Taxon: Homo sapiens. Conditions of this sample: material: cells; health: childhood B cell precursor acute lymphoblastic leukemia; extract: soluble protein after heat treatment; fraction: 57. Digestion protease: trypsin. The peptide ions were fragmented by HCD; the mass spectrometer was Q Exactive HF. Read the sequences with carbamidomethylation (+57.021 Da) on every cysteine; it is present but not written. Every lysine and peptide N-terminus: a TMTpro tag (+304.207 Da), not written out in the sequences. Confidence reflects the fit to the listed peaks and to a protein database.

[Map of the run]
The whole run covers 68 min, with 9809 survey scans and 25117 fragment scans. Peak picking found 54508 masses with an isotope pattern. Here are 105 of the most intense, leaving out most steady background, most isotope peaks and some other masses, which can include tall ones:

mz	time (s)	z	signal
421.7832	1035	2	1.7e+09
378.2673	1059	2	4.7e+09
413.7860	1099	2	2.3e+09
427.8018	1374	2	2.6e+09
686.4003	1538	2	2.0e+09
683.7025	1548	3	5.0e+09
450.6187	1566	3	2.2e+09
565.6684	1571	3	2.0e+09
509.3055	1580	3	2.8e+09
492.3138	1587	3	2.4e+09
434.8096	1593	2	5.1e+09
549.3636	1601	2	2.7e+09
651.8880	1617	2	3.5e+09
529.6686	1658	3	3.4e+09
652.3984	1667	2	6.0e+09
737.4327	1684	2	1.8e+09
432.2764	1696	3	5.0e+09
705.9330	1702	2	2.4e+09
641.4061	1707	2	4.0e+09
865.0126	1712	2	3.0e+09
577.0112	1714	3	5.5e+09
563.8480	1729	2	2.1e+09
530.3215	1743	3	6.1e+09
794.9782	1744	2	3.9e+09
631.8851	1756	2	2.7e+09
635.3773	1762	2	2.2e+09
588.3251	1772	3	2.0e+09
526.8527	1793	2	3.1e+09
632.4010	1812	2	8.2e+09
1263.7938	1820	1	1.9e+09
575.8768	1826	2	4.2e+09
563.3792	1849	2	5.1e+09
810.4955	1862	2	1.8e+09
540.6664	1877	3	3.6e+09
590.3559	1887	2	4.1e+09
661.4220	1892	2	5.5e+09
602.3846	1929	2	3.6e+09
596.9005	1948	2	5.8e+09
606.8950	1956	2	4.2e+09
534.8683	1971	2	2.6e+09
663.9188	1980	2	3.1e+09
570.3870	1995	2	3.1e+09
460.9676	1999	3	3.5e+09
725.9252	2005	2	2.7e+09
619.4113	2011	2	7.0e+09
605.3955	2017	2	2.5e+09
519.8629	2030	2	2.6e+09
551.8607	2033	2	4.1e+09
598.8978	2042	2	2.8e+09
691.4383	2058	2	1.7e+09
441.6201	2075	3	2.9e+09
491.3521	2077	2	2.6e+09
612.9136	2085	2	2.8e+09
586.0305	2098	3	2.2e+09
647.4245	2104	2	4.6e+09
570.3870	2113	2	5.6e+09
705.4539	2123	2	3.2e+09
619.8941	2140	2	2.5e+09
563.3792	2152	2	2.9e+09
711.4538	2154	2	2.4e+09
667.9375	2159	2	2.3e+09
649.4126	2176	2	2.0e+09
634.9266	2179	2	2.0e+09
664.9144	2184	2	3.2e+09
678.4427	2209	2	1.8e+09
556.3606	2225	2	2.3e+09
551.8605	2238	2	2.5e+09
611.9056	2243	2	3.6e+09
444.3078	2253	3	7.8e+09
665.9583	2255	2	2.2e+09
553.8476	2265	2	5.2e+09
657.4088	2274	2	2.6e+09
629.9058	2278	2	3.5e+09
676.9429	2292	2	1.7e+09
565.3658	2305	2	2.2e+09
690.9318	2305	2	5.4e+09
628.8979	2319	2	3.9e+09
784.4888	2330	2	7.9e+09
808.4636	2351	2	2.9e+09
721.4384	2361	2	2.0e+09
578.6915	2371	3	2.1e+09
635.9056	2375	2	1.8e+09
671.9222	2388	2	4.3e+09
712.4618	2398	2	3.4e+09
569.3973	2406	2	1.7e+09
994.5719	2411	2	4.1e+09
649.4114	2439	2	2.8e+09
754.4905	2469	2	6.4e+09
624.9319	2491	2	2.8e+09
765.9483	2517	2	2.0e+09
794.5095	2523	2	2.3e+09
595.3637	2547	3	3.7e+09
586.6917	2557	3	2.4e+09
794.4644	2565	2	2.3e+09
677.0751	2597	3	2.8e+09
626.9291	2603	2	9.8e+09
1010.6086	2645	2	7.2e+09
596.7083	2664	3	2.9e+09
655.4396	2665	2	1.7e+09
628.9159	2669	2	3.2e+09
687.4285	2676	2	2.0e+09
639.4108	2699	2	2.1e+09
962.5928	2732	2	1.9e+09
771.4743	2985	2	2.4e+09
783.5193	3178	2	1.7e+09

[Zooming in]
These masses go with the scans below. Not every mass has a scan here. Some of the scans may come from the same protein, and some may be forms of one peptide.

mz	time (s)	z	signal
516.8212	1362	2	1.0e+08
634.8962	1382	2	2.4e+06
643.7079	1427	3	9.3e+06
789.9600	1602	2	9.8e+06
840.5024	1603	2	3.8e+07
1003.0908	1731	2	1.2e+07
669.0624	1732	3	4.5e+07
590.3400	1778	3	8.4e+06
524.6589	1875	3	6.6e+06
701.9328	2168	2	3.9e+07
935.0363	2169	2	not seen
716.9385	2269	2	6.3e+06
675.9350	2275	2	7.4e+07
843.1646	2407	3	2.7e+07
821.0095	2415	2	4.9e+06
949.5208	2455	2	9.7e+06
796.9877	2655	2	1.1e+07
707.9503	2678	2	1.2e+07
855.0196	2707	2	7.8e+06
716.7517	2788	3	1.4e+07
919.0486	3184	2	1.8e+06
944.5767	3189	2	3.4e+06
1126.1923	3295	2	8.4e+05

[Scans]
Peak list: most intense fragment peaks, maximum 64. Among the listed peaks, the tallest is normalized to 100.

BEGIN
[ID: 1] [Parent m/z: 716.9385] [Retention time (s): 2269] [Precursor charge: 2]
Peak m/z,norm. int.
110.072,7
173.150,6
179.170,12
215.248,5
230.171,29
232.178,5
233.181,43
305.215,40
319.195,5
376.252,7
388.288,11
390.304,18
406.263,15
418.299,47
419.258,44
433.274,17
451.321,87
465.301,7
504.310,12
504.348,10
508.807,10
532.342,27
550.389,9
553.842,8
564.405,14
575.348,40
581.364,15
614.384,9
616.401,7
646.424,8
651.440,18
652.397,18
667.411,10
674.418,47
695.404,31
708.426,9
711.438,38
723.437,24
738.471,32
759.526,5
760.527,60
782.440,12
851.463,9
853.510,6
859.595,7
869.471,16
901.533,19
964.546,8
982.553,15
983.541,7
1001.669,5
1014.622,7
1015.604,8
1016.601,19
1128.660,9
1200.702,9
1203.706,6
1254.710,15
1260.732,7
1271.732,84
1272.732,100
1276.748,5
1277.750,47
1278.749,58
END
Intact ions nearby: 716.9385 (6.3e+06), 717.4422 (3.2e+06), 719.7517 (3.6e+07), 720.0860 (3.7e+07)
Labelled peaks: [(451.321, "y1 +K"), (564.405, "y2 +L"), (651.440, "y3 +S"), (738.471, "y4 +S"), (901.533, "y5 +Y"), (1014.622, "y6 +L"), (419.258, "b1 +N"), (532.342, "b2 +L"), (695.404, "b3 +Y"), (782.440, "b4 +S"), (869.471, "b5 +S"), (982.553, "b6 +L"), (851.463, "b5-H2O"), (964.546, "b6-H2O"), (504.348, "a2"), (667.411, "a3"), (708.426, "p-NH3++"), (305.215, "intact tag")]
Top hit: NLYSSLK
Reliability: very strong, 99%

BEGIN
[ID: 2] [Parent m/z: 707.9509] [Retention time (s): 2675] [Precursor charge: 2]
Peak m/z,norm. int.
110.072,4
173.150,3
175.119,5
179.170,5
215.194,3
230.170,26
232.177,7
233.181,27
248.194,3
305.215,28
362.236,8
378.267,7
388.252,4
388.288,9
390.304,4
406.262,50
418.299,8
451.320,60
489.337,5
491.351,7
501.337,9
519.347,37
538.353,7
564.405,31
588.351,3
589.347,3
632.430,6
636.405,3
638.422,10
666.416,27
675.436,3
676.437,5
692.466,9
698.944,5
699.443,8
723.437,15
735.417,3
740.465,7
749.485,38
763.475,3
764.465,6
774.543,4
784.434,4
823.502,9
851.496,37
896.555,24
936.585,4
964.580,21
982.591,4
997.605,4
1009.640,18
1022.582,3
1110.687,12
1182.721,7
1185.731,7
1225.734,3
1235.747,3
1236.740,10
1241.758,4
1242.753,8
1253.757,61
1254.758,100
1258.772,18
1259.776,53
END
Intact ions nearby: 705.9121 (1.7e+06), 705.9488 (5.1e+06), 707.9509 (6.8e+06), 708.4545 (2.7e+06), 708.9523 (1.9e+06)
Labelled peaks: [(451.320, "y1 +K"), (564.405, "y2 +L"), (692.466, "y3 +Q"), (749.485, "y4 +G"), (896.555, "y5 +F"), (1009.640, "y6 +L"), (406.262, "b1 +T"), (519.347, "b2 +L"), (666.416, "b3 +F"), (723.437, "b4 +G"), (851.496, "b5 +Q"), (964.580, "b6 +L"), (675.436, "y3-NH3"), (501.337, "b2-H2O"), (378.267, "a1"), (491.351, "a2"), (638.422, "a3"), (823.502, "a5"), (936.585, "a6"), (698.944, "p-H2O++"), (699.443, "p-NH3++"), (305.215, "intact tag")]
Top hit: TLFGQLK
Reliability: very strong, 99%

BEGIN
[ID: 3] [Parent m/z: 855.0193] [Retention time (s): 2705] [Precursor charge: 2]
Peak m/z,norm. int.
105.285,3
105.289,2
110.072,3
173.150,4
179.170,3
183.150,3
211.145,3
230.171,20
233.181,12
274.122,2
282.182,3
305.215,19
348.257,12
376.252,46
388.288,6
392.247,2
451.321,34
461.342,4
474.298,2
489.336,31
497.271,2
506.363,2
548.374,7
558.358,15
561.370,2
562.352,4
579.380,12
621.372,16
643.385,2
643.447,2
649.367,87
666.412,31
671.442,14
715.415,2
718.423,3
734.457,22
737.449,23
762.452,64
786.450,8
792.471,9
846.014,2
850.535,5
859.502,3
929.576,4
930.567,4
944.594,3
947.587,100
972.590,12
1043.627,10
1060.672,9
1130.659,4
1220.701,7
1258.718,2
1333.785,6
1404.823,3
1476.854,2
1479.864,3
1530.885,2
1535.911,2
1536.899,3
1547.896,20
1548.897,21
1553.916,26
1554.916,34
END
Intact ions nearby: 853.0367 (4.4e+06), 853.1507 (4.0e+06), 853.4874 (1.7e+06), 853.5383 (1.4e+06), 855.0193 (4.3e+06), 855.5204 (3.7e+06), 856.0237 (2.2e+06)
Labelled peaks: [(451.321, "y1 +K"), (579.380, "y2 +Q"), (666.412, "y3 +S"), (737.449, "y4 +A"), (850.535, "y5 +L"), (947.587, "y6 +P"), (474.298, "y6++"), (1060.672, "y7 +I"), (1220.701, "y8 +C"), (1333.785, "y9 +L"), (376.252, "b1 +A"), (489.336, "b2 +L"), (649.367, "b3 +C"), (762.452, "b4 +I"), (859.502, "b5 +P"), (972.590, "b6 +L"), (1043.627, "b7 +A"), (1130.659, "b8 +S"), (1258.718, "b9 +Q"), (561.370, "y2-H2O"), (562.352, "y2-NH3"), (929.576, "y6-H2O"), (930.567, "y6-NH3"), (348.257, "a1"), (461.342, "a2"), (621.372, "a3"), (734.457, "a4"), (944.594, "a6"), (846.014, "p-H2O++"), (183.150, "int. IP-CO"), (211.145, "int. IP"), (274.122, "int. LC"), (282.182, "int. PLA"), (497.271, "int. PLASQ"), (305.215, "intact tag")]
Top hit: ALCIPLASQK
Reliability: very strong, 99%

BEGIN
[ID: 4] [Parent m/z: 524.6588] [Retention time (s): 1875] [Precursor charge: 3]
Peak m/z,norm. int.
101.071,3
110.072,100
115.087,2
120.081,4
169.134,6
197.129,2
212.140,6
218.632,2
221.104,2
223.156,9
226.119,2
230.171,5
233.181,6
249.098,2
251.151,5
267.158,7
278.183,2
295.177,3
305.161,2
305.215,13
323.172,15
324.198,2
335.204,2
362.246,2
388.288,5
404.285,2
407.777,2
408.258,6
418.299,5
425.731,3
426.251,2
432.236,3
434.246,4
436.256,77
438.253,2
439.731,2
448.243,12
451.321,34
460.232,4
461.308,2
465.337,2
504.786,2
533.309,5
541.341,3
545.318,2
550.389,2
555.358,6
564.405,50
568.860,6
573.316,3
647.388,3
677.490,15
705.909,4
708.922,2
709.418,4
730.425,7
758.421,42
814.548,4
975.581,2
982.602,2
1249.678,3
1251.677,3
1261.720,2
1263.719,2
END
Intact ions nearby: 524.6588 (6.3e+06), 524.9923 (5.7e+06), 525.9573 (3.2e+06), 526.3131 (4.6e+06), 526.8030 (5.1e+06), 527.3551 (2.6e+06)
Labelled peaks: [(451.321, "y1 +K"), (564.405, "y2 +I"), (677.490, "y3 +I"), (814.548, "y4 +H"), (407.777, "y4++"), (568.860, "y7++ +PPQ"), (436.256, "b1 +M"), (533.309, "b2 +P"), (758.421, "b4 +PQ"), (448.243, "b5++ +H"), (504.786, "b6++ +I"), (439.731, "b5-NH3++"), (408.258, "a1"), (730.425, "a4"), (223.156, "int. HI-CO"), (226.119, "int. PQ"), (251.151, "int. HI"), (323.172, "int. PPQ"), (460.232, "int. PPQH"), (573.316, "int. PPQHI"), (101.071, "immonium Q"), (110.072, "immonium H"), (305.215, "intact tag")]
Top hit: MPPQHIIK
Reliability: very strong, 99%

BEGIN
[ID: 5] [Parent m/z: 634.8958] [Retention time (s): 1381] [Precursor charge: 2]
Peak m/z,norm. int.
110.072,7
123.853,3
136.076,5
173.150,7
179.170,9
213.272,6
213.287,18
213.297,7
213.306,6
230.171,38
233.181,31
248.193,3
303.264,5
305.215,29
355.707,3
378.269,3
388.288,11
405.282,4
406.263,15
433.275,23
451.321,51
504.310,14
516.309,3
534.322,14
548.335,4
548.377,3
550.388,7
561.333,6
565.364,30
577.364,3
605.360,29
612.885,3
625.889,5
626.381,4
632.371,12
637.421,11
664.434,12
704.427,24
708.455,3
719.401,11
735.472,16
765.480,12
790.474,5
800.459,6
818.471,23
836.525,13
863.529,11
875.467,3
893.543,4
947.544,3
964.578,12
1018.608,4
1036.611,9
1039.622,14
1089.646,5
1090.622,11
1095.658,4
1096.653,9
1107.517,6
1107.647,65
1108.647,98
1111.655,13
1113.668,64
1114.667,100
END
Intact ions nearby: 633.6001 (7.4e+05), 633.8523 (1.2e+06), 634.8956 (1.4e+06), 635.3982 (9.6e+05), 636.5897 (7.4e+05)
Labelled peaks: [(451.321, "y1 +K"), (550.388, "y2 +V"), (637.421, "y3 +S"), (708.455, "y4 +A"), (765.480, "y5 +G"), (836.525, "y6 +A"), (433.275, "b1 +Q"), (504.310, "b2 +A"), (561.333, "b3 +G"), (632.371, "b4 +A"), (719.401, "b5 +S"), (818.471, "b6 +V"), (800.459, "b6-H2O"), (405.282, "a1"), (790.474, "a6"), (625.889, "p-H2O++"), (626.381, "p-NH3++"), (305.215, "intact tag")]
Top hit: QAGASVK
Reliability: very strong, 99%

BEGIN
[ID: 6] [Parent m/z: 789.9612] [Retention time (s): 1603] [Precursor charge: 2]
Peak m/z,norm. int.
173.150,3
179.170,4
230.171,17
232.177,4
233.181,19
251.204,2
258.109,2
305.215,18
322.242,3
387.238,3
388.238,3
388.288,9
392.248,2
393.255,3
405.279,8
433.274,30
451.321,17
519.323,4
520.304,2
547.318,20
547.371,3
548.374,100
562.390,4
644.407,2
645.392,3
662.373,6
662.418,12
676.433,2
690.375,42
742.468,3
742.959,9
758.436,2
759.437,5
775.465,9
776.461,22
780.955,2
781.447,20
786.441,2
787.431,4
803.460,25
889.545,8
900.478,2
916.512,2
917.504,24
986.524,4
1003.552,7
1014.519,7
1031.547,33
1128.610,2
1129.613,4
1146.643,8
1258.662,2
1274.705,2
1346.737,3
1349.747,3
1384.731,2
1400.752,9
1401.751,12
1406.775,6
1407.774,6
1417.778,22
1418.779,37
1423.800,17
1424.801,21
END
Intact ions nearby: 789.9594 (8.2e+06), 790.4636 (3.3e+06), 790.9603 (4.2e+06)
Labelled peaks: [(451.321, "y1 +K"), (548.374, "y2 +P"), (662.418, "y3 +N"), (776.461, "y4 +N"), (889.545, "y5 +I"), (1146.643, "y7 +NE(+14.02)"), (433.274, "b1 +Q"), (547.318, "b2 +N"), (690.375, "b3 +E(+14.02)"), (803.460, "b4 +I"), (917.504, "b5 +N"), (1031.547, "b6 +N"), (1128.610, "b7 +P"), (644.407, "y3-H2O"), (645.392, "y3-NH3"), (759.437, "y4-NH3"), (1129.613, "y7-NH3"), (786.441, "b4-NH3"), (900.478, "b5-NH3"), (1014.519, "b6-NH3"), (405.279, "a1"), (519.323, "a2"), (775.465, "a4"), (1003.552, "a6"), (780.955, "p-H2O++"), (781.447, "p-NH3++"), (258.109, "int. NE(+14.02)"), (305.215, "intact tag")]
Top hit: QNE(+14.02)INNPK
Reliability: strong, 90%

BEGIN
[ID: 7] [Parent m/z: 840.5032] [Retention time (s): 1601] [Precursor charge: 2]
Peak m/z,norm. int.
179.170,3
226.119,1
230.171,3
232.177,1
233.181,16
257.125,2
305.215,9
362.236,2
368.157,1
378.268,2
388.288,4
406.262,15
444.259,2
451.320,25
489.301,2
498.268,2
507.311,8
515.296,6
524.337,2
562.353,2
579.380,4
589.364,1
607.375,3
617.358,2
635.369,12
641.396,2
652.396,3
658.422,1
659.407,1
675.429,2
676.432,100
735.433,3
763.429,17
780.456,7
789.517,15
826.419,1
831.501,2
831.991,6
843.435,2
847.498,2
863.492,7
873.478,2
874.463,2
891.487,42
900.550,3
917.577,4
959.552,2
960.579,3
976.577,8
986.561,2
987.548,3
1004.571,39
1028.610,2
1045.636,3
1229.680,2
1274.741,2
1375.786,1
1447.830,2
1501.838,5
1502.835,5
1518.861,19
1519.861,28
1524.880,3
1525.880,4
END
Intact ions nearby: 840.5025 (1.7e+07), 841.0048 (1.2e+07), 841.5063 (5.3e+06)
Labelled peaks: [(451.320, "y1 +K"), (579.380, "y2 +Q"), (676.432, "y3 +P"), (789.517, "y4 +L"), (917.577, "y5 +Q"), (1045.636, "y6 +Q"), (1274.741, "y8 +TQ"), (406.262, "b1 +T"), (507.311, "b2 +T"), (635.369, "b3 +Q"), (763.429, "b4 +Q"), (891.487, "b5 +Q"), (1004.571, "b6 +L"), (1229.680, "b8 +PQ"), (562.353, "y2-NH3"), (658.422, "y3-H2O"), (659.407, "y3-NH3"), (900.550, "y5-NH3"), (1028.610, "y6-NH3"), (489.301, "b2-H2O"), (617.358, "b3-H2O"), (873.478, "b5-H2O"), (874.463, "b5-NH3"), (986.561, "b6-H2O"), (987.548, "b6-NH3"), (378.268, "a1"), (607.375, "a3"), (735.433, "a4"), (863.492, "a5"), (976.577, "a6"), (831.501, "p-H2O++"), (831.991, "p-NH3++"), (226.119, "int. PQ"), (257.125, "int. QQ"), (498.268, "int. QQQL"), (305.215, "intact tag")]
Top hit: TTQQQLPQK
Reliability: very strong, 99%

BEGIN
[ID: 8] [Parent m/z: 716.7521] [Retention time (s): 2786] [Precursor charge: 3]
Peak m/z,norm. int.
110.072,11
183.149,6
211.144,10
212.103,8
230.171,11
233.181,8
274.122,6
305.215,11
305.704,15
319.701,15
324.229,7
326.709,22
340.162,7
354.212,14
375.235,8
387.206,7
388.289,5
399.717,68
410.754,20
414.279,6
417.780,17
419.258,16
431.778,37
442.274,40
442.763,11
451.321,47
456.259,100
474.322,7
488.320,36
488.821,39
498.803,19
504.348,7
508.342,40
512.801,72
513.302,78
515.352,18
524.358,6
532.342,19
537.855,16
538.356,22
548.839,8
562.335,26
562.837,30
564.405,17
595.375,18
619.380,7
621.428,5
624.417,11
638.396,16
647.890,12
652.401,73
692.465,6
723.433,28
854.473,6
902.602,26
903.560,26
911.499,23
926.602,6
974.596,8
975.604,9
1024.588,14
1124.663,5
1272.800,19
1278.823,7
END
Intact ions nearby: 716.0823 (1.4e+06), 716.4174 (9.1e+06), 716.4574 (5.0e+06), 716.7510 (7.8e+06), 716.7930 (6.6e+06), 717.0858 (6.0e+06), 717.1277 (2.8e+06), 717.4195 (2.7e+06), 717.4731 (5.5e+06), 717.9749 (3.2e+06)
Labelled peaks: [(451.321, "y1 +K"), (508.342, "y2 +G"), (595.375, "y3 +S"), (652.401, "y4 +G"), (723.433, "y5 +A"), (854.473, "y6 +M"), (442.274, "b1 +H"), (638.396, "b3 +PV"), (319.701, "b3++"), (399.717, "b4++ +C"), (456.259, "b5++ +L"), (1024.588, "b6 +L"), (512.801, "b6++"), (562.335, "b7++ +V"), (414.279, "a1"), (274.122, "int. CL"), (387.206, "int. CLL"), (110.072, "immonium H"), (305.215, "intact tag"), (513.302, "b6++ 13C"), (562.837, "b7++ 13C")]
Top hit: HPVCLLVLGMAGSGK via the M+1 peak
Reliability: very strong, 98%

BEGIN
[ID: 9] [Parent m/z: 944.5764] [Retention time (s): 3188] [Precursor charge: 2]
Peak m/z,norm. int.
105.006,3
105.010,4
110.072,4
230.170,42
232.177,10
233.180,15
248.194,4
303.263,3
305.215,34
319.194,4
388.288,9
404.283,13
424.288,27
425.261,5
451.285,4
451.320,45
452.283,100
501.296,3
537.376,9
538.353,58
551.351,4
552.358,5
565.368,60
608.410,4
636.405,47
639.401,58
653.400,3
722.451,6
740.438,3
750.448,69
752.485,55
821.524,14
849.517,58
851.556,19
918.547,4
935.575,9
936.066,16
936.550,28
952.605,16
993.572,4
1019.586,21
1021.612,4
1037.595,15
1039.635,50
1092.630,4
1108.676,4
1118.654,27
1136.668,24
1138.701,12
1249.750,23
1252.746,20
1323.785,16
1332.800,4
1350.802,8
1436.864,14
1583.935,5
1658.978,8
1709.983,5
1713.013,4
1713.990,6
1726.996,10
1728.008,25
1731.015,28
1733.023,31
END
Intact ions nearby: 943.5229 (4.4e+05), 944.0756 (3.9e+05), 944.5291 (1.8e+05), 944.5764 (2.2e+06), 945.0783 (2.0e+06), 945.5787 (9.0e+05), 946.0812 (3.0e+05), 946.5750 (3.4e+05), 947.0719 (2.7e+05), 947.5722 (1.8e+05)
Labelled peaks: [(451.320, "y1 +K"), (538.353, "y2 +S"), (639.401, "y3 +T"), (752.485, "y4 +L"), (851.556, "y5 +V"), (952.605, "y6 +T"), (1039.635, "y7 +S"), (1138.701, "y8 +V"), (1252.746, "y9 +N"), (1323.785, "y10 +A"), (1436.864, "y11 +L"), (452.283, "b1 +F"), (565.368, "b2 +L"), (636.405, "b3 +A"), (750.448, "b4 +N"), (849.517, "b5 +V"), (936.550, "b6 +S"), (1037.595, "b7 +T"), (1136.668, "b8 +V"), (1249.750, "b9 +L"), (1350.802, "b10 +T"), (918.547, "b6-H2O"), (1019.586, "b7-H2O"), (1118.654, "b8-H2O"), (424.288, "a1"), (537.376, "a2"), (608.410, "a3"), (722.451, "a4"), (821.524, "a5"), (1108.676, "a8"), (935.575, "p-H2O++"), (936.066, "p-NH3++"), (305.215, "intact tag")]
Top hit: FLANVSTVLTSK
Reliability: very strong, 99%

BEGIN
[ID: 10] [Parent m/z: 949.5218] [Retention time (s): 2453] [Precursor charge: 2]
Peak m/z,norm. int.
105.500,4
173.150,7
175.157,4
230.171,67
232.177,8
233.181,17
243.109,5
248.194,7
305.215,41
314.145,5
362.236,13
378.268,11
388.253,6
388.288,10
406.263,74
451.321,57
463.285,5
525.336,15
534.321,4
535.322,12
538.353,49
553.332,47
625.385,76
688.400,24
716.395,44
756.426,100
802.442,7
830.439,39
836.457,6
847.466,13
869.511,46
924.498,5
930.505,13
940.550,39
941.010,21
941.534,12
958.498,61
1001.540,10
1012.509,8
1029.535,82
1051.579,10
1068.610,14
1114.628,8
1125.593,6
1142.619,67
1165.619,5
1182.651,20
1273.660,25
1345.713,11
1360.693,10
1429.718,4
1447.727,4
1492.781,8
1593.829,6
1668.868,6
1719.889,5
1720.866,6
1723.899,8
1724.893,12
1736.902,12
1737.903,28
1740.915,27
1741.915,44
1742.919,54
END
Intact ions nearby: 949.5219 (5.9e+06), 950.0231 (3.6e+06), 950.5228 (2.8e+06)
Labelled peaks: [(451.321, "y1 +K"), (538.353, "y2 +S"), (625.385, "y3 +S"), (756.426, "y4 +M"), (869.511, "y5 +I"), (940.550, "y6 +A"), (1068.610, "y7 +Q"), (1182.651, "y8 +N"), (1345.713, "y9 +Y"), (1492.781, "y10 +F"), (406.263, "b1 +T"), (553.332, "b2 +F"), (716.395, "b3 +Y"), (830.439, "b4 +N"), (958.498, "b5 +Q"), (1029.535, "b6 +A"), (1142.619, "b7 +I"), (1273.660, "b8 +M"), (1360.693, "b9 +S"), (1447.727, "b10 +S"), (1051.579, "y7-NH3"), (1165.619, "y8-NH3"), (535.322, "b2-H2O"), (1012.509, "b6-NH3"), (1125.593, "b7-NH3"), (1429.718, "b10-H2O"), (378.268, "a1"), (525.336, "a2"), (688.400, "a3"), (802.442, "a4"), (930.505, "a5"), (1001.540, "a6"), (1114.628, "a7"), (941.010, "p-NH3++"), (243.109, "int. NQ"), (314.145, "int. NQA"), (305.215, "intact tag")]
Top hit: TFYNQAIMSSK
Reliability: very strong, 99%

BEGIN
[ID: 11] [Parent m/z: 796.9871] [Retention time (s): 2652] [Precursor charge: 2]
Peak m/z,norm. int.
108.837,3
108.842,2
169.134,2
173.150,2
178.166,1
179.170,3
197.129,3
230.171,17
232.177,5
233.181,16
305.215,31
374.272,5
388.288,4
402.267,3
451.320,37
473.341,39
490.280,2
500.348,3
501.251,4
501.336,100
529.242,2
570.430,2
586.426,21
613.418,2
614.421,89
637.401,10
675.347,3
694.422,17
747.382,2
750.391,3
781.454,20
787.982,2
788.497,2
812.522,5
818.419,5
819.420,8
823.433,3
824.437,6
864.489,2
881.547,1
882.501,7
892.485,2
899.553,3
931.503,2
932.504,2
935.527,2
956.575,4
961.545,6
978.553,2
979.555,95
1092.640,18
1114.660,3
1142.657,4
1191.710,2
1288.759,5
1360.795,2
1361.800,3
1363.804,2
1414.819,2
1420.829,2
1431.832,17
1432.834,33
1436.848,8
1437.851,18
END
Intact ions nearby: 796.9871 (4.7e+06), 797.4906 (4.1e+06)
Labelled peaks: [(451.320, "y1 +K"), (637.401, "y2 +W"), (694.422, "y3 +G"), (781.454, "y4 +S"), (882.501, "y5 +T"), (979.555, "y6 +P"), (490.280, "y6++"), (1092.640, "y7 +L"), (1191.710, "y8 +V"), (402.267, "b1 +P"), (501.336, "b2 +V"), (614.421, "b3 +L"), (812.522, "b5 +PT"), (899.553, "b6 +S"), (956.575, "b7 +G"), (1142.657, "b8 +W"), (864.489, "y5-H2O"), (961.545, "y6-H2O"), (881.547, "b6-H2O"), (374.272, "a1"), (473.341, "a2"), (586.426, "a3"), (1114.660, "a8"), (787.982, "p-H2O++"), (529.242, "int. PTSGW"), (305.215, "intact tag")]
Top hit: PVLPTSGWK
Reliability: very strong, 99%

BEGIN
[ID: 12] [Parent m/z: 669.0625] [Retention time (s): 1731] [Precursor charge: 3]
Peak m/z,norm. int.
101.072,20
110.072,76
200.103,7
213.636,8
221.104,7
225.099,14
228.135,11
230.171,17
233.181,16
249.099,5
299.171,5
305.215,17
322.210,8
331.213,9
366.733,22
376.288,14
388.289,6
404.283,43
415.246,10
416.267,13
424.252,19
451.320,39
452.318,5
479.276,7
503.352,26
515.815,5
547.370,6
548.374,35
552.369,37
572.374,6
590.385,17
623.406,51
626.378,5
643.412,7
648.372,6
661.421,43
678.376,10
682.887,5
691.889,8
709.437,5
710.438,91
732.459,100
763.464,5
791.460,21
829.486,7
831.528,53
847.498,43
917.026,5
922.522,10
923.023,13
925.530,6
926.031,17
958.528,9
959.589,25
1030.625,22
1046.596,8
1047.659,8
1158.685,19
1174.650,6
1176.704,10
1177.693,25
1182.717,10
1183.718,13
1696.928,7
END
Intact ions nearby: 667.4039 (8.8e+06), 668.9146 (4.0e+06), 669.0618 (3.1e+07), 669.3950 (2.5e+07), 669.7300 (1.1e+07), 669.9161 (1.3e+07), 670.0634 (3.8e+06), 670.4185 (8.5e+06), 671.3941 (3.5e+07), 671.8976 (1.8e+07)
Labelled peaks: [(451.320, "y1 +K"), (552.369, "y2 +T"), (623.406, "y3 +A"), (710.438, "y4 +S"), (847.498, "y5 +H"), (424.252, "y5++"), (1046.596, "y7 +AQ"), (1174.650, "y8 +Q"), (404.283, "b1 +V"), (503.352, "b2 +V"), (590.385, "b3 +S"), (661.421, "b4 +A"), (732.459, "b5 +A"), (831.528, "b6 +V"), (959.589, "b7 +Q"), (1030.625, "b8 +A"), (1158.685, "b9 +Q"), (648.372, "b10++ +H"), (691.889, "b11++ +S"), (829.486, "y5-H2O"), (415.246, "y5-H2O++"), (958.528, "y6-NH3"), (479.276, "y6-H2O++"), (572.374, "b3-H2O"), (643.412, "b4-H2O"), (682.887, "b11-H2O++"), (376.288, "a1"), (200.103, "int. QA"), (225.099, "int. HS"), (228.135, "int. VQ"), (299.171, "int. AVQ"), (101.072, "immonium Q"), (110.072, "immonium H"), (305.215, "intact tag")]
Top hit: VVSAAVQAQHSATK
Reliability: very strong, 99%

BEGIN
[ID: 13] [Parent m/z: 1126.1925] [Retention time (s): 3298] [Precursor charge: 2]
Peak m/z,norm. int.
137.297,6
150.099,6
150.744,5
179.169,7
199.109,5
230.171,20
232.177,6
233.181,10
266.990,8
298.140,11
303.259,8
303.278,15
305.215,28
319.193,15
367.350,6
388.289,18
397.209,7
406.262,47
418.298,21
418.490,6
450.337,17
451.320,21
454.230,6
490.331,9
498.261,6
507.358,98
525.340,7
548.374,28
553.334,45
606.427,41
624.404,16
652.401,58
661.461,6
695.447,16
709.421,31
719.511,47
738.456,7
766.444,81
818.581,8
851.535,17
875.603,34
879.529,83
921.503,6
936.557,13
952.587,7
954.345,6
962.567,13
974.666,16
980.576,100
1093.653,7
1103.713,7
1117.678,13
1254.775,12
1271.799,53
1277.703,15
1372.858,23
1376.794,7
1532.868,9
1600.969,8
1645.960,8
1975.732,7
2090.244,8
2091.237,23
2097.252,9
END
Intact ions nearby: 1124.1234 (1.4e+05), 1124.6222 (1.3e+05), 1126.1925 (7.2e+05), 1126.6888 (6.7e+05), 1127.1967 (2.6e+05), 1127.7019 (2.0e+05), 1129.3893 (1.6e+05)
Labelled peaks: nothing assigned
Top hit: no reliable match

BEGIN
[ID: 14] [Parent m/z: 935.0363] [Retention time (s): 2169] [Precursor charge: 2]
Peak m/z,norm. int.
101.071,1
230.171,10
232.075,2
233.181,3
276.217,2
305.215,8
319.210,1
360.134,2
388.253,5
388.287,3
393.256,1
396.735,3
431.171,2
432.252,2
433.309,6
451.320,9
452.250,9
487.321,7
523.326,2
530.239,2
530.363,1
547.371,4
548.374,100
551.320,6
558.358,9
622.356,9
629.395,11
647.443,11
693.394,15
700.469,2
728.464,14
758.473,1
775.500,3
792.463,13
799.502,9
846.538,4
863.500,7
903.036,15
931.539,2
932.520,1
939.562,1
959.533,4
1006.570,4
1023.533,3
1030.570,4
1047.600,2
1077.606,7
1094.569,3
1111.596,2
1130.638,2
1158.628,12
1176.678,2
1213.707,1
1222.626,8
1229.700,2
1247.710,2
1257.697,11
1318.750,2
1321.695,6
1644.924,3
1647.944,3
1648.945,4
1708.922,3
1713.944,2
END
Labelled peaks: [(451.320, "y1 +K"), (548.374, "y2 +P"), (647.443, "y3 +V"), (775.500, "y4 +Q"), (846.538, "y5 +A"), (1006.570, "y6 +C"), (1077.606, "y7 +A"), (1176.678, "y8 +V"), (1247.710, "y9 +A"), (1318.750, "y10 +A"), (452.250, "b1 +M(+15.99)"), (551.320, "b2 +V"), (622.356, "b3 +A"), (693.394, "b4 +A"), (792.463, "b5 +V"), (863.500, "b6 +A"), (1023.533, "b7 +C"), (1094.569, "b8 +A"), (1222.626, "b9 +Q"), (1321.695, "b10 +V"), (433.309, "y1-H2O"), (530.363, "y2-H2O"), (758.473, "y4-NH3"), (487.321, "b2-CH4SO"), (558.358, "b3-CH4SO"), (629.395, "b4-CH4SO"), (728.464, "b5-CH4SO"), (799.502, "b6-CH4SO"), (959.533, "b7-CH4SO"), (1030.570, "b8-CH4SO"), (1158.628, "b9-CH4SO"), (1257.697, "b10-CH4SO"), (523.326, "a2"), (903.036, "p-CH4SO++"), (232.075, "int. AC"), (360.134, "int. CAQ"), (431.171, "int. ACAQ"), (101.071, "immonium Q"), (305.215, "intact tag")]
Top hit: M(+15.99)VAAVACAQVPK
Reliability: very strong, 99%

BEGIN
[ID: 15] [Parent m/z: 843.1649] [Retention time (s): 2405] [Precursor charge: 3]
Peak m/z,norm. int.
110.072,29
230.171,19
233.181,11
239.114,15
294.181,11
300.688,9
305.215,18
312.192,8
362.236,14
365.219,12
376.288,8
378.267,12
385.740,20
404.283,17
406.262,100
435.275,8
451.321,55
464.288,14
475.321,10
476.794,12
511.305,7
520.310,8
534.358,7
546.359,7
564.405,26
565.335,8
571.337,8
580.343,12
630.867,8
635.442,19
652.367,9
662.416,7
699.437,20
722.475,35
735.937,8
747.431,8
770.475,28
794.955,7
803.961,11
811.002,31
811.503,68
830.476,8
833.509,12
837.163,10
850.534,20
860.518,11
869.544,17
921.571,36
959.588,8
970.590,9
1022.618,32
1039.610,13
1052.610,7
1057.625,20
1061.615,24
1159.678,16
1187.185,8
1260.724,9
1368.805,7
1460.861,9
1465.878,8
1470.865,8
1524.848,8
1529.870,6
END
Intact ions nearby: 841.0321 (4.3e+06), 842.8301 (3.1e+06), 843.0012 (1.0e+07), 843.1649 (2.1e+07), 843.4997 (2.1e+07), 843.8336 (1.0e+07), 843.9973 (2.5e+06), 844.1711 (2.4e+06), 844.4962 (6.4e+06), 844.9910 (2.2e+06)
Labelled peaks: [(451.321, "y1 +K"), (564.405, "y2 +L"), (635.442, "y3 +A"), (722.475, "y4 +S"), (850.534, "y5 +Q"), (921.571, "y6 +A"), (1022.618, "y7 +T"), (1159.678, "y8 +H"), (580.343, "y8++"), (1260.724, "y9 +T"), (630.867, "y9++"), (1470.865, "y11 +PI"), (735.937, "y11++"), (1061.615, "y18++"), (406.262, "b1 +T"), (699.437, "b4 +PPV"), (770.475, "b5 +A"), (869.544, "b6 +V"), (970.590, "b7 +T"), (1057.625, "b8 +S"), (1368.805, "b11 +PIT"), (803.961, "b13++ +HT"), (833.509, "y5-NH3"), (571.337, "y8-H2O++"), (1052.610, "y18-H2O++"), (1039.610, "b8-H2O"), (794.955, "b13-H2O++"), (830.476, "b14-H2O++"), (378.267, "a1"), (475.321, "a2"), (837.163, "p-H2O+++"), (239.114, "int. TH"), (294.181, "int. PPV"), (312.192, "int. PIT"), (365.219, "int. PPVA"), (464.288, "int. PPVAV"), (565.335, "int. PPVAVT"), (110.072, "immonium H"), (305.215, "intact tag")]
Top hit: TPPVAVTSPITHTAQSALK
Reliability: very strong, 99%

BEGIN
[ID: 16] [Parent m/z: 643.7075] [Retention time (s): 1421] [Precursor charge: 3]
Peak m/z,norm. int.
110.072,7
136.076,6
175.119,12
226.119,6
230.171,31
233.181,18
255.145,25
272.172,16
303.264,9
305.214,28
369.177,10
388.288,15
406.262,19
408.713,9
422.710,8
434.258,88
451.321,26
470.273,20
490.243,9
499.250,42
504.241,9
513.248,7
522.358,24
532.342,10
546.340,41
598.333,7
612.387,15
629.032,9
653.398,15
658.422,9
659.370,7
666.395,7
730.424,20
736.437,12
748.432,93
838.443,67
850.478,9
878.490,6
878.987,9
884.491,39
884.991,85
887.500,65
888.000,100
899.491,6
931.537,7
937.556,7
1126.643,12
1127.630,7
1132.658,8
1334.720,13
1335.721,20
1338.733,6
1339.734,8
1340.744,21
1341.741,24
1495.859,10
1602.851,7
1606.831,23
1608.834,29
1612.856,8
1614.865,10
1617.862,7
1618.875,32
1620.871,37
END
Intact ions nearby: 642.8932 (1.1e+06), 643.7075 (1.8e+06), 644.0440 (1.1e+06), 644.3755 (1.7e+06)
Labelled peaks: [(175.119, "y1 +R"), (272.172, "y2 +P"), (470.273, "y4 +PT"), (598.333, "y5 +Q"), (838.443, "y7 +PE(+14.02)"), (1495.859, "y10 +PQK"), (748.432, "y10++"), (434.258, "b1 +E"), (659.370, "b3 +PQ"), (546.340, "b4++ +K"), (666.395, "b6++ +PE(+14.02)"), (730.424, "b7++ +Q"), (255.145, "y2-NH3"), (406.262, "a1"), (369.177, "int. PE(+14.02)Q"), (658.422, "int. PQK"), (305.214, "intact tag")]
Top hit: EPQKPE(+14.02)QPTPR
Reliability: strong, 90%

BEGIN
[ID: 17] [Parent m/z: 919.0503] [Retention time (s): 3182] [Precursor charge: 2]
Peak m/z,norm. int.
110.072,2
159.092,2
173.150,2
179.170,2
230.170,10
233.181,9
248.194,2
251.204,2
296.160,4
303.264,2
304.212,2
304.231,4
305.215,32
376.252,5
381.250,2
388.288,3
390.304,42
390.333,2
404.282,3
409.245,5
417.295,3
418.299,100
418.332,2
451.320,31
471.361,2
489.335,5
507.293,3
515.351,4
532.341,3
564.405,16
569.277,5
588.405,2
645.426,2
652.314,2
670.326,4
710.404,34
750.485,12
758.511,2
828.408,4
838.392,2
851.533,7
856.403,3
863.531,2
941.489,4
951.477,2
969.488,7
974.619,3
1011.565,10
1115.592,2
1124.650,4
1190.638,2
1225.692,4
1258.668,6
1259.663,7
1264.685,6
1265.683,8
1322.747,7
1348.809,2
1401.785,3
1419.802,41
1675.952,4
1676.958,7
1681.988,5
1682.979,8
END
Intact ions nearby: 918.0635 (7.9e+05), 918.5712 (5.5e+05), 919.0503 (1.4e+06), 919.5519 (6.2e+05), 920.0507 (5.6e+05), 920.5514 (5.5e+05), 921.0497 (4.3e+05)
Labelled peaks: [(451.320, "y1 +K"), (564.405, "y2 +L"), (750.485, "y3 +W"), (851.533, "y4 +T"), (1011.565, "y5 +C"), (1124.650, "y6 +L"), (1225.692, "y7 +T"), (1322.747, "y8 +P"), (1419.802, "y9 +P"), (710.404, "y9++"), (418.299, "b1 +L"), (515.351, "b2 +P"), (1401.785, "y9-H2O"), (390.304, "a1"), (296.160, "int. PPT"), (409.245, "int. PPTL"), (569.277, "int. PPTLC"), (670.326, "int. PPTLCT"), (159.092, "immonium W"), (305.215, "intact tag")]
Top hit: LPPTLCTWLK
Reliability: very strong, 99%

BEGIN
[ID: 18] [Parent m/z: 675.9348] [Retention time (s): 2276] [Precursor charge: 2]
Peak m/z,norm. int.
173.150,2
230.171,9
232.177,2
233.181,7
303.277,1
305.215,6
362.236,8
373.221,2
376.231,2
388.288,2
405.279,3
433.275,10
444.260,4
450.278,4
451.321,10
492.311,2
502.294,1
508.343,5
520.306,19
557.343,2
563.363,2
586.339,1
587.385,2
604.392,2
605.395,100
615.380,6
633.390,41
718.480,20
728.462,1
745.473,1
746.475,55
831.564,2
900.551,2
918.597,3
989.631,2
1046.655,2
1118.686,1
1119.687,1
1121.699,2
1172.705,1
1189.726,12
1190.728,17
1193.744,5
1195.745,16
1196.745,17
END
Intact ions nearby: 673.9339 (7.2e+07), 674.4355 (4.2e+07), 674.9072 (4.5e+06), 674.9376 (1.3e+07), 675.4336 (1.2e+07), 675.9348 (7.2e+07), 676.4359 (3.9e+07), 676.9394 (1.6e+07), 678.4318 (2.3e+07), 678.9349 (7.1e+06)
Labelled peaks: [(451.321, "y1 +K"), (508.343, "y2 +G"), (605.395, "y3 +P"), (718.480, "y4 +L"), (831.564, "y5 +L"), (918.597, "y6 +S"), (989.631, "y7 +A"), (362.236, "b1 +G"), (433.275, "b2 +A"), (520.306, "b3 +S"), (633.390, "b4 +L"), (746.475, "b5 +L"), (900.551, "b7 +PG"), (587.385, "y3-H2O"), (502.294, "b3-H2O"), (615.380, "b4-H2O"), (728.462, "b5-H2O"), (405.279, "a2"), (492.311, "a3"), (305.215, "intact tag")]
Top hit: GASLLPGK
Reliability: very strong, 99%

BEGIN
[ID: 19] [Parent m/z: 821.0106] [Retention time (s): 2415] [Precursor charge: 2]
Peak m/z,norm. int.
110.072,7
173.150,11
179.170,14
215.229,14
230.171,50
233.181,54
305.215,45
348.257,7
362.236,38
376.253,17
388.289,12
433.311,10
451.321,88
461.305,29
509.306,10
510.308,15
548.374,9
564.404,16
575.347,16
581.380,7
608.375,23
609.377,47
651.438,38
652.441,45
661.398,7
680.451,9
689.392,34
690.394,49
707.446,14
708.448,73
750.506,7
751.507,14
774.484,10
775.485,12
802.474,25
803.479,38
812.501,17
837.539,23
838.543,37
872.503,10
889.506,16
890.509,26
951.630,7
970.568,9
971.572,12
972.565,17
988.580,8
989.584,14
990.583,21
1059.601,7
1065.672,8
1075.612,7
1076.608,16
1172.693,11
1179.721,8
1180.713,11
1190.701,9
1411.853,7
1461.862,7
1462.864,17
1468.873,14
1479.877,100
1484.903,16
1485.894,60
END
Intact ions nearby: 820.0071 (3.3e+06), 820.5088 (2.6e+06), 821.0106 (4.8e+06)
Labelled peaks: [(451.321, "y1 +K"), (564.404, "y2 +L"), (651.438, "y3 +S"), (750.506, "y4 +V"), (837.539, "y5 +S"), (362.236, "b1 +G"), (461.305, "b2 +V"), (575.347, "b3 +N"), (689.392, "b4 +N"), (802.474, "b5 +I"), (889.506, "b6 +S"), (988.580, "b7 +V"), (1075.612, "b8 +S"), (970.568, "b7-H2O"), (433.311, "a2"), (661.398, "a4"), (774.484, "a5"), (305.215, "intact tag"), (652.441, "y3 13C"), (690.394, "b4 13C"), (751.507, "y4 13C"), (775.485, "a5 13C"), (803.479, "b5 13C"), (838.543, "y5 13C"), (890.509, "b6 13C"), (971.572, "b7-H2O 13C"), (989.584, "b7 13C"), (990.583, "b7 13C2"), (1076.608, "b8 13C")]
Top hit: GVNNISVSLK via the M+2 peak
Reliability: very strong, 99%

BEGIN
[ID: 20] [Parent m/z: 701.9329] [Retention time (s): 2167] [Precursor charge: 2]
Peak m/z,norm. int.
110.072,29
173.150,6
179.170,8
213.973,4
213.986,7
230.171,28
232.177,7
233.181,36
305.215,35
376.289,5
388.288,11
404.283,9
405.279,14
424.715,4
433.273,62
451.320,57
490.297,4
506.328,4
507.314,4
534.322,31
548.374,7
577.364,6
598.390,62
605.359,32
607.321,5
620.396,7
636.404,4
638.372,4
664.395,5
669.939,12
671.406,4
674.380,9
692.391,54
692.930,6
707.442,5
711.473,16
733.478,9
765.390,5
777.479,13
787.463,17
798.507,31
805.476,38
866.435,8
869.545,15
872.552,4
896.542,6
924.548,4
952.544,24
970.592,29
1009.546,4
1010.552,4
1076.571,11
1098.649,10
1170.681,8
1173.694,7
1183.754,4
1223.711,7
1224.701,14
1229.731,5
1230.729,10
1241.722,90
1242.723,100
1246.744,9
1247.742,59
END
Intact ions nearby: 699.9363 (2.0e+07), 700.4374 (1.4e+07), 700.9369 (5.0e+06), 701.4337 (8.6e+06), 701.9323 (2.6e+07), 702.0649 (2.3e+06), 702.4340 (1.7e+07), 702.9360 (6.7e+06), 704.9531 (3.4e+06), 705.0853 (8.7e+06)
Labelled peaks: [(451.320, "y1 +K"), (598.390, "y2 +F"), (711.473, "y3 +I"), (798.507, "y4 +S"), (869.545, "y5 +A"), (970.592, "y6 +T"), (433.273, "b1 +Q"), (534.322, "b2 +T"), (605.359, "b3 +A"), (692.391, "b4 +S"), (805.476, "b5 +I"), (952.544, "b6 +F"), (674.380, "b4-H2O"), (787.463, "b5-H2O"), (405.279, "a1"), (506.328, "a2"), (577.364, "a3"), (664.395, "a4"), (777.479, "a5"), (924.548, "a6"), (692.930, "p-H2O++"), (305.215, "intact tag")]
Top hit: QTASIFK
Reliability: very strong, 99%

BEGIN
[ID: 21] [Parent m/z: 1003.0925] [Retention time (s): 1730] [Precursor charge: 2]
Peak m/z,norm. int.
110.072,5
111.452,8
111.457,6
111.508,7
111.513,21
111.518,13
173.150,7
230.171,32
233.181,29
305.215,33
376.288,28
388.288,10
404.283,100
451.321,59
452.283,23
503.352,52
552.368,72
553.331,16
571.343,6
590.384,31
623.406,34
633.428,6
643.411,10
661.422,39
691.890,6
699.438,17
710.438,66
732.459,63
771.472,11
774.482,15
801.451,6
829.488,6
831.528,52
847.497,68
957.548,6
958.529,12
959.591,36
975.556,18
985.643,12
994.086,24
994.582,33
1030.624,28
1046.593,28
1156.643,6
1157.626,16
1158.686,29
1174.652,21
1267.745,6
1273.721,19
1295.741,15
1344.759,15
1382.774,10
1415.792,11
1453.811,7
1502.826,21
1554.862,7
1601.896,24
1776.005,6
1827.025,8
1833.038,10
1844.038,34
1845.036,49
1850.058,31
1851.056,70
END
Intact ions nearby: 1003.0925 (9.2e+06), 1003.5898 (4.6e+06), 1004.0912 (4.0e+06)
The same neutral mass as scan 12, in a different charge state and at about the same time. The peaks in common include that scan's b11++, y1, y2, y3, y4, y5, y7 and y8.
Labelled peaks: [(451.321, "y1 +K"), (552.368, "y2 +T"), (623.406, "y3 +A"), (710.438, "y4 +S"), (847.497, "y5 +H"), (975.556, "y6 +Q"), (1046.593, "y7 +A"), (1174.652, "y8 +Q"), (1273.721, "y9 +V"), (1344.759, "y10 +A"), (1415.792, "y11 +A"), (1502.826, "y12 +S"), (1601.896, "y13 +V"), (801.451, "y13++"), (404.283, "b1 +V"), (503.352, "b2 +V"), (590.384, "b3 +S"), (661.422, "b4 +A"), (732.459, "b5 +A"), (831.528, "b6 +V"), (959.591, "b7 +Q"), (1030.624, "b8 +A"), (1158.686, "b9 +Q"), (1295.741, "b10 +H"), (1382.774, "b11 +S"), (691.890, "b11++"), (1453.811, "b12 +A"), (1554.862, "b13 +T"), (829.488, "y5-H2O"), (957.548, "y6-H2O"), (958.529, "y6-NH3"), (1156.643, "y8-H2O"), (1157.626, "y8-NH3"), (643.411, "b4-H2O"), (376.288, "a1"), (633.428, "a4"), (1267.745, "a10"), (994.086, "p-H2O++"), (994.582, "p-NH3++"), (110.072, "immonium H"), (305.215, "intact tag")]
Top hit: VVSAAVQAQHSATK
Reliability: very strong, 99%

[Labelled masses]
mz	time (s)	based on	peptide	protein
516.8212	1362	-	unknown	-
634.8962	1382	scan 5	QAGASVK	WASHC2C (or a close relative)
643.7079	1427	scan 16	EPQKPE(+14.02)QPTPR	WASHC2C (or a close relative)
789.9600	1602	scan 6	QNE(+14.02)INNPK	SF3A1
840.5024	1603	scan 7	TTQQQLPQK	SF3A1
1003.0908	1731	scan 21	VVSAAVQAQHSATK	RAB3GAP2
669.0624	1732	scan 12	VVSAAVQAQHSATK	RAB3GAP2
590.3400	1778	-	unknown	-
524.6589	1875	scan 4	MPPQHIIK	NAV1
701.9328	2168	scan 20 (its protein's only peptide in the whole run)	QTASIFK	MBD2 (or a close relative) (rests on one peptide)
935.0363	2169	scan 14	M(+15.99)VAAVACAQVPK	MCCC2
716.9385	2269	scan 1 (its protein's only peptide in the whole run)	NLYSSLK	PIK3R1 (or a close relative) (rests on one peptide)
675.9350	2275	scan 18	GASLLPGK	WASHC2C (or a close relative)
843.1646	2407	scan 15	TPPVAVTSPITHTAQSALK	NAV1
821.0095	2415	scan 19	GVNNISVSLK via the M+2 peak	NAV1
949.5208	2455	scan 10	TFYNQAIMSSK	MCCC2
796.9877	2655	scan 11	PVLPTSGWK	MTMR12
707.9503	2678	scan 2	TLFGQLK	MTMR12
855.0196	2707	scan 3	ALCIPLASQK	RAB3GAP2
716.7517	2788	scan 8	HPVCLLVLGMAGSGK via the M+1 peak	GPN1
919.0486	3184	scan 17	LPPTLCTWLK	RAB3GAP2
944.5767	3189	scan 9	FLANVSTVLTSK	HBA of Bos taurus (or a close relative), a contaminant
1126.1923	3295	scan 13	unknown	-

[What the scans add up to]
- Scans 2 and 11: 2 peptides of Myotubularin-related protein 12 (MTMR12, Q9C0I1). These scans cover residues 127-133 and 718-726 of its 747 residues.
- Scans 3, 12, 17 and 21: 3 peptides of Rab3 GTPase-activating protein non-catalytic subunit (RAB3GAP2, Q9H2M9). These scans cover residues 135-144, 1220-1233 and 1331-1340 of its 1393 residues.
- Scans 4, 15 and 19: 3 peptides of Neuron navigator 1 (NAV1, Q8NEY1). These scans cover residues 534-552, 1427-1434 and 1511-1520 of its 1877 residues.
- Scans 5, 16 and 18: 3 peptides of WASH complex subunit 2C (WASHC2C, Q9Y4E1). These scans cover residues 386-392, 429-439 and 558-565 of its 1341 residues. Each could also come from a close relative.
- Scans 6 and 7: 2 peptides of Splicing factor 3A subunit 1 (SF3A1, Q15459). These scans cover residues 73-80 and 123-131 of its 793 residues.
- Scans 10 and 14: 2 peptides of Methylcrotonoyl-CoA carboxylase beta chain, mitochondrial (MCCC2, Q9HCC0). These scans cover residues 194-204 and 425-436 of its 563 residues.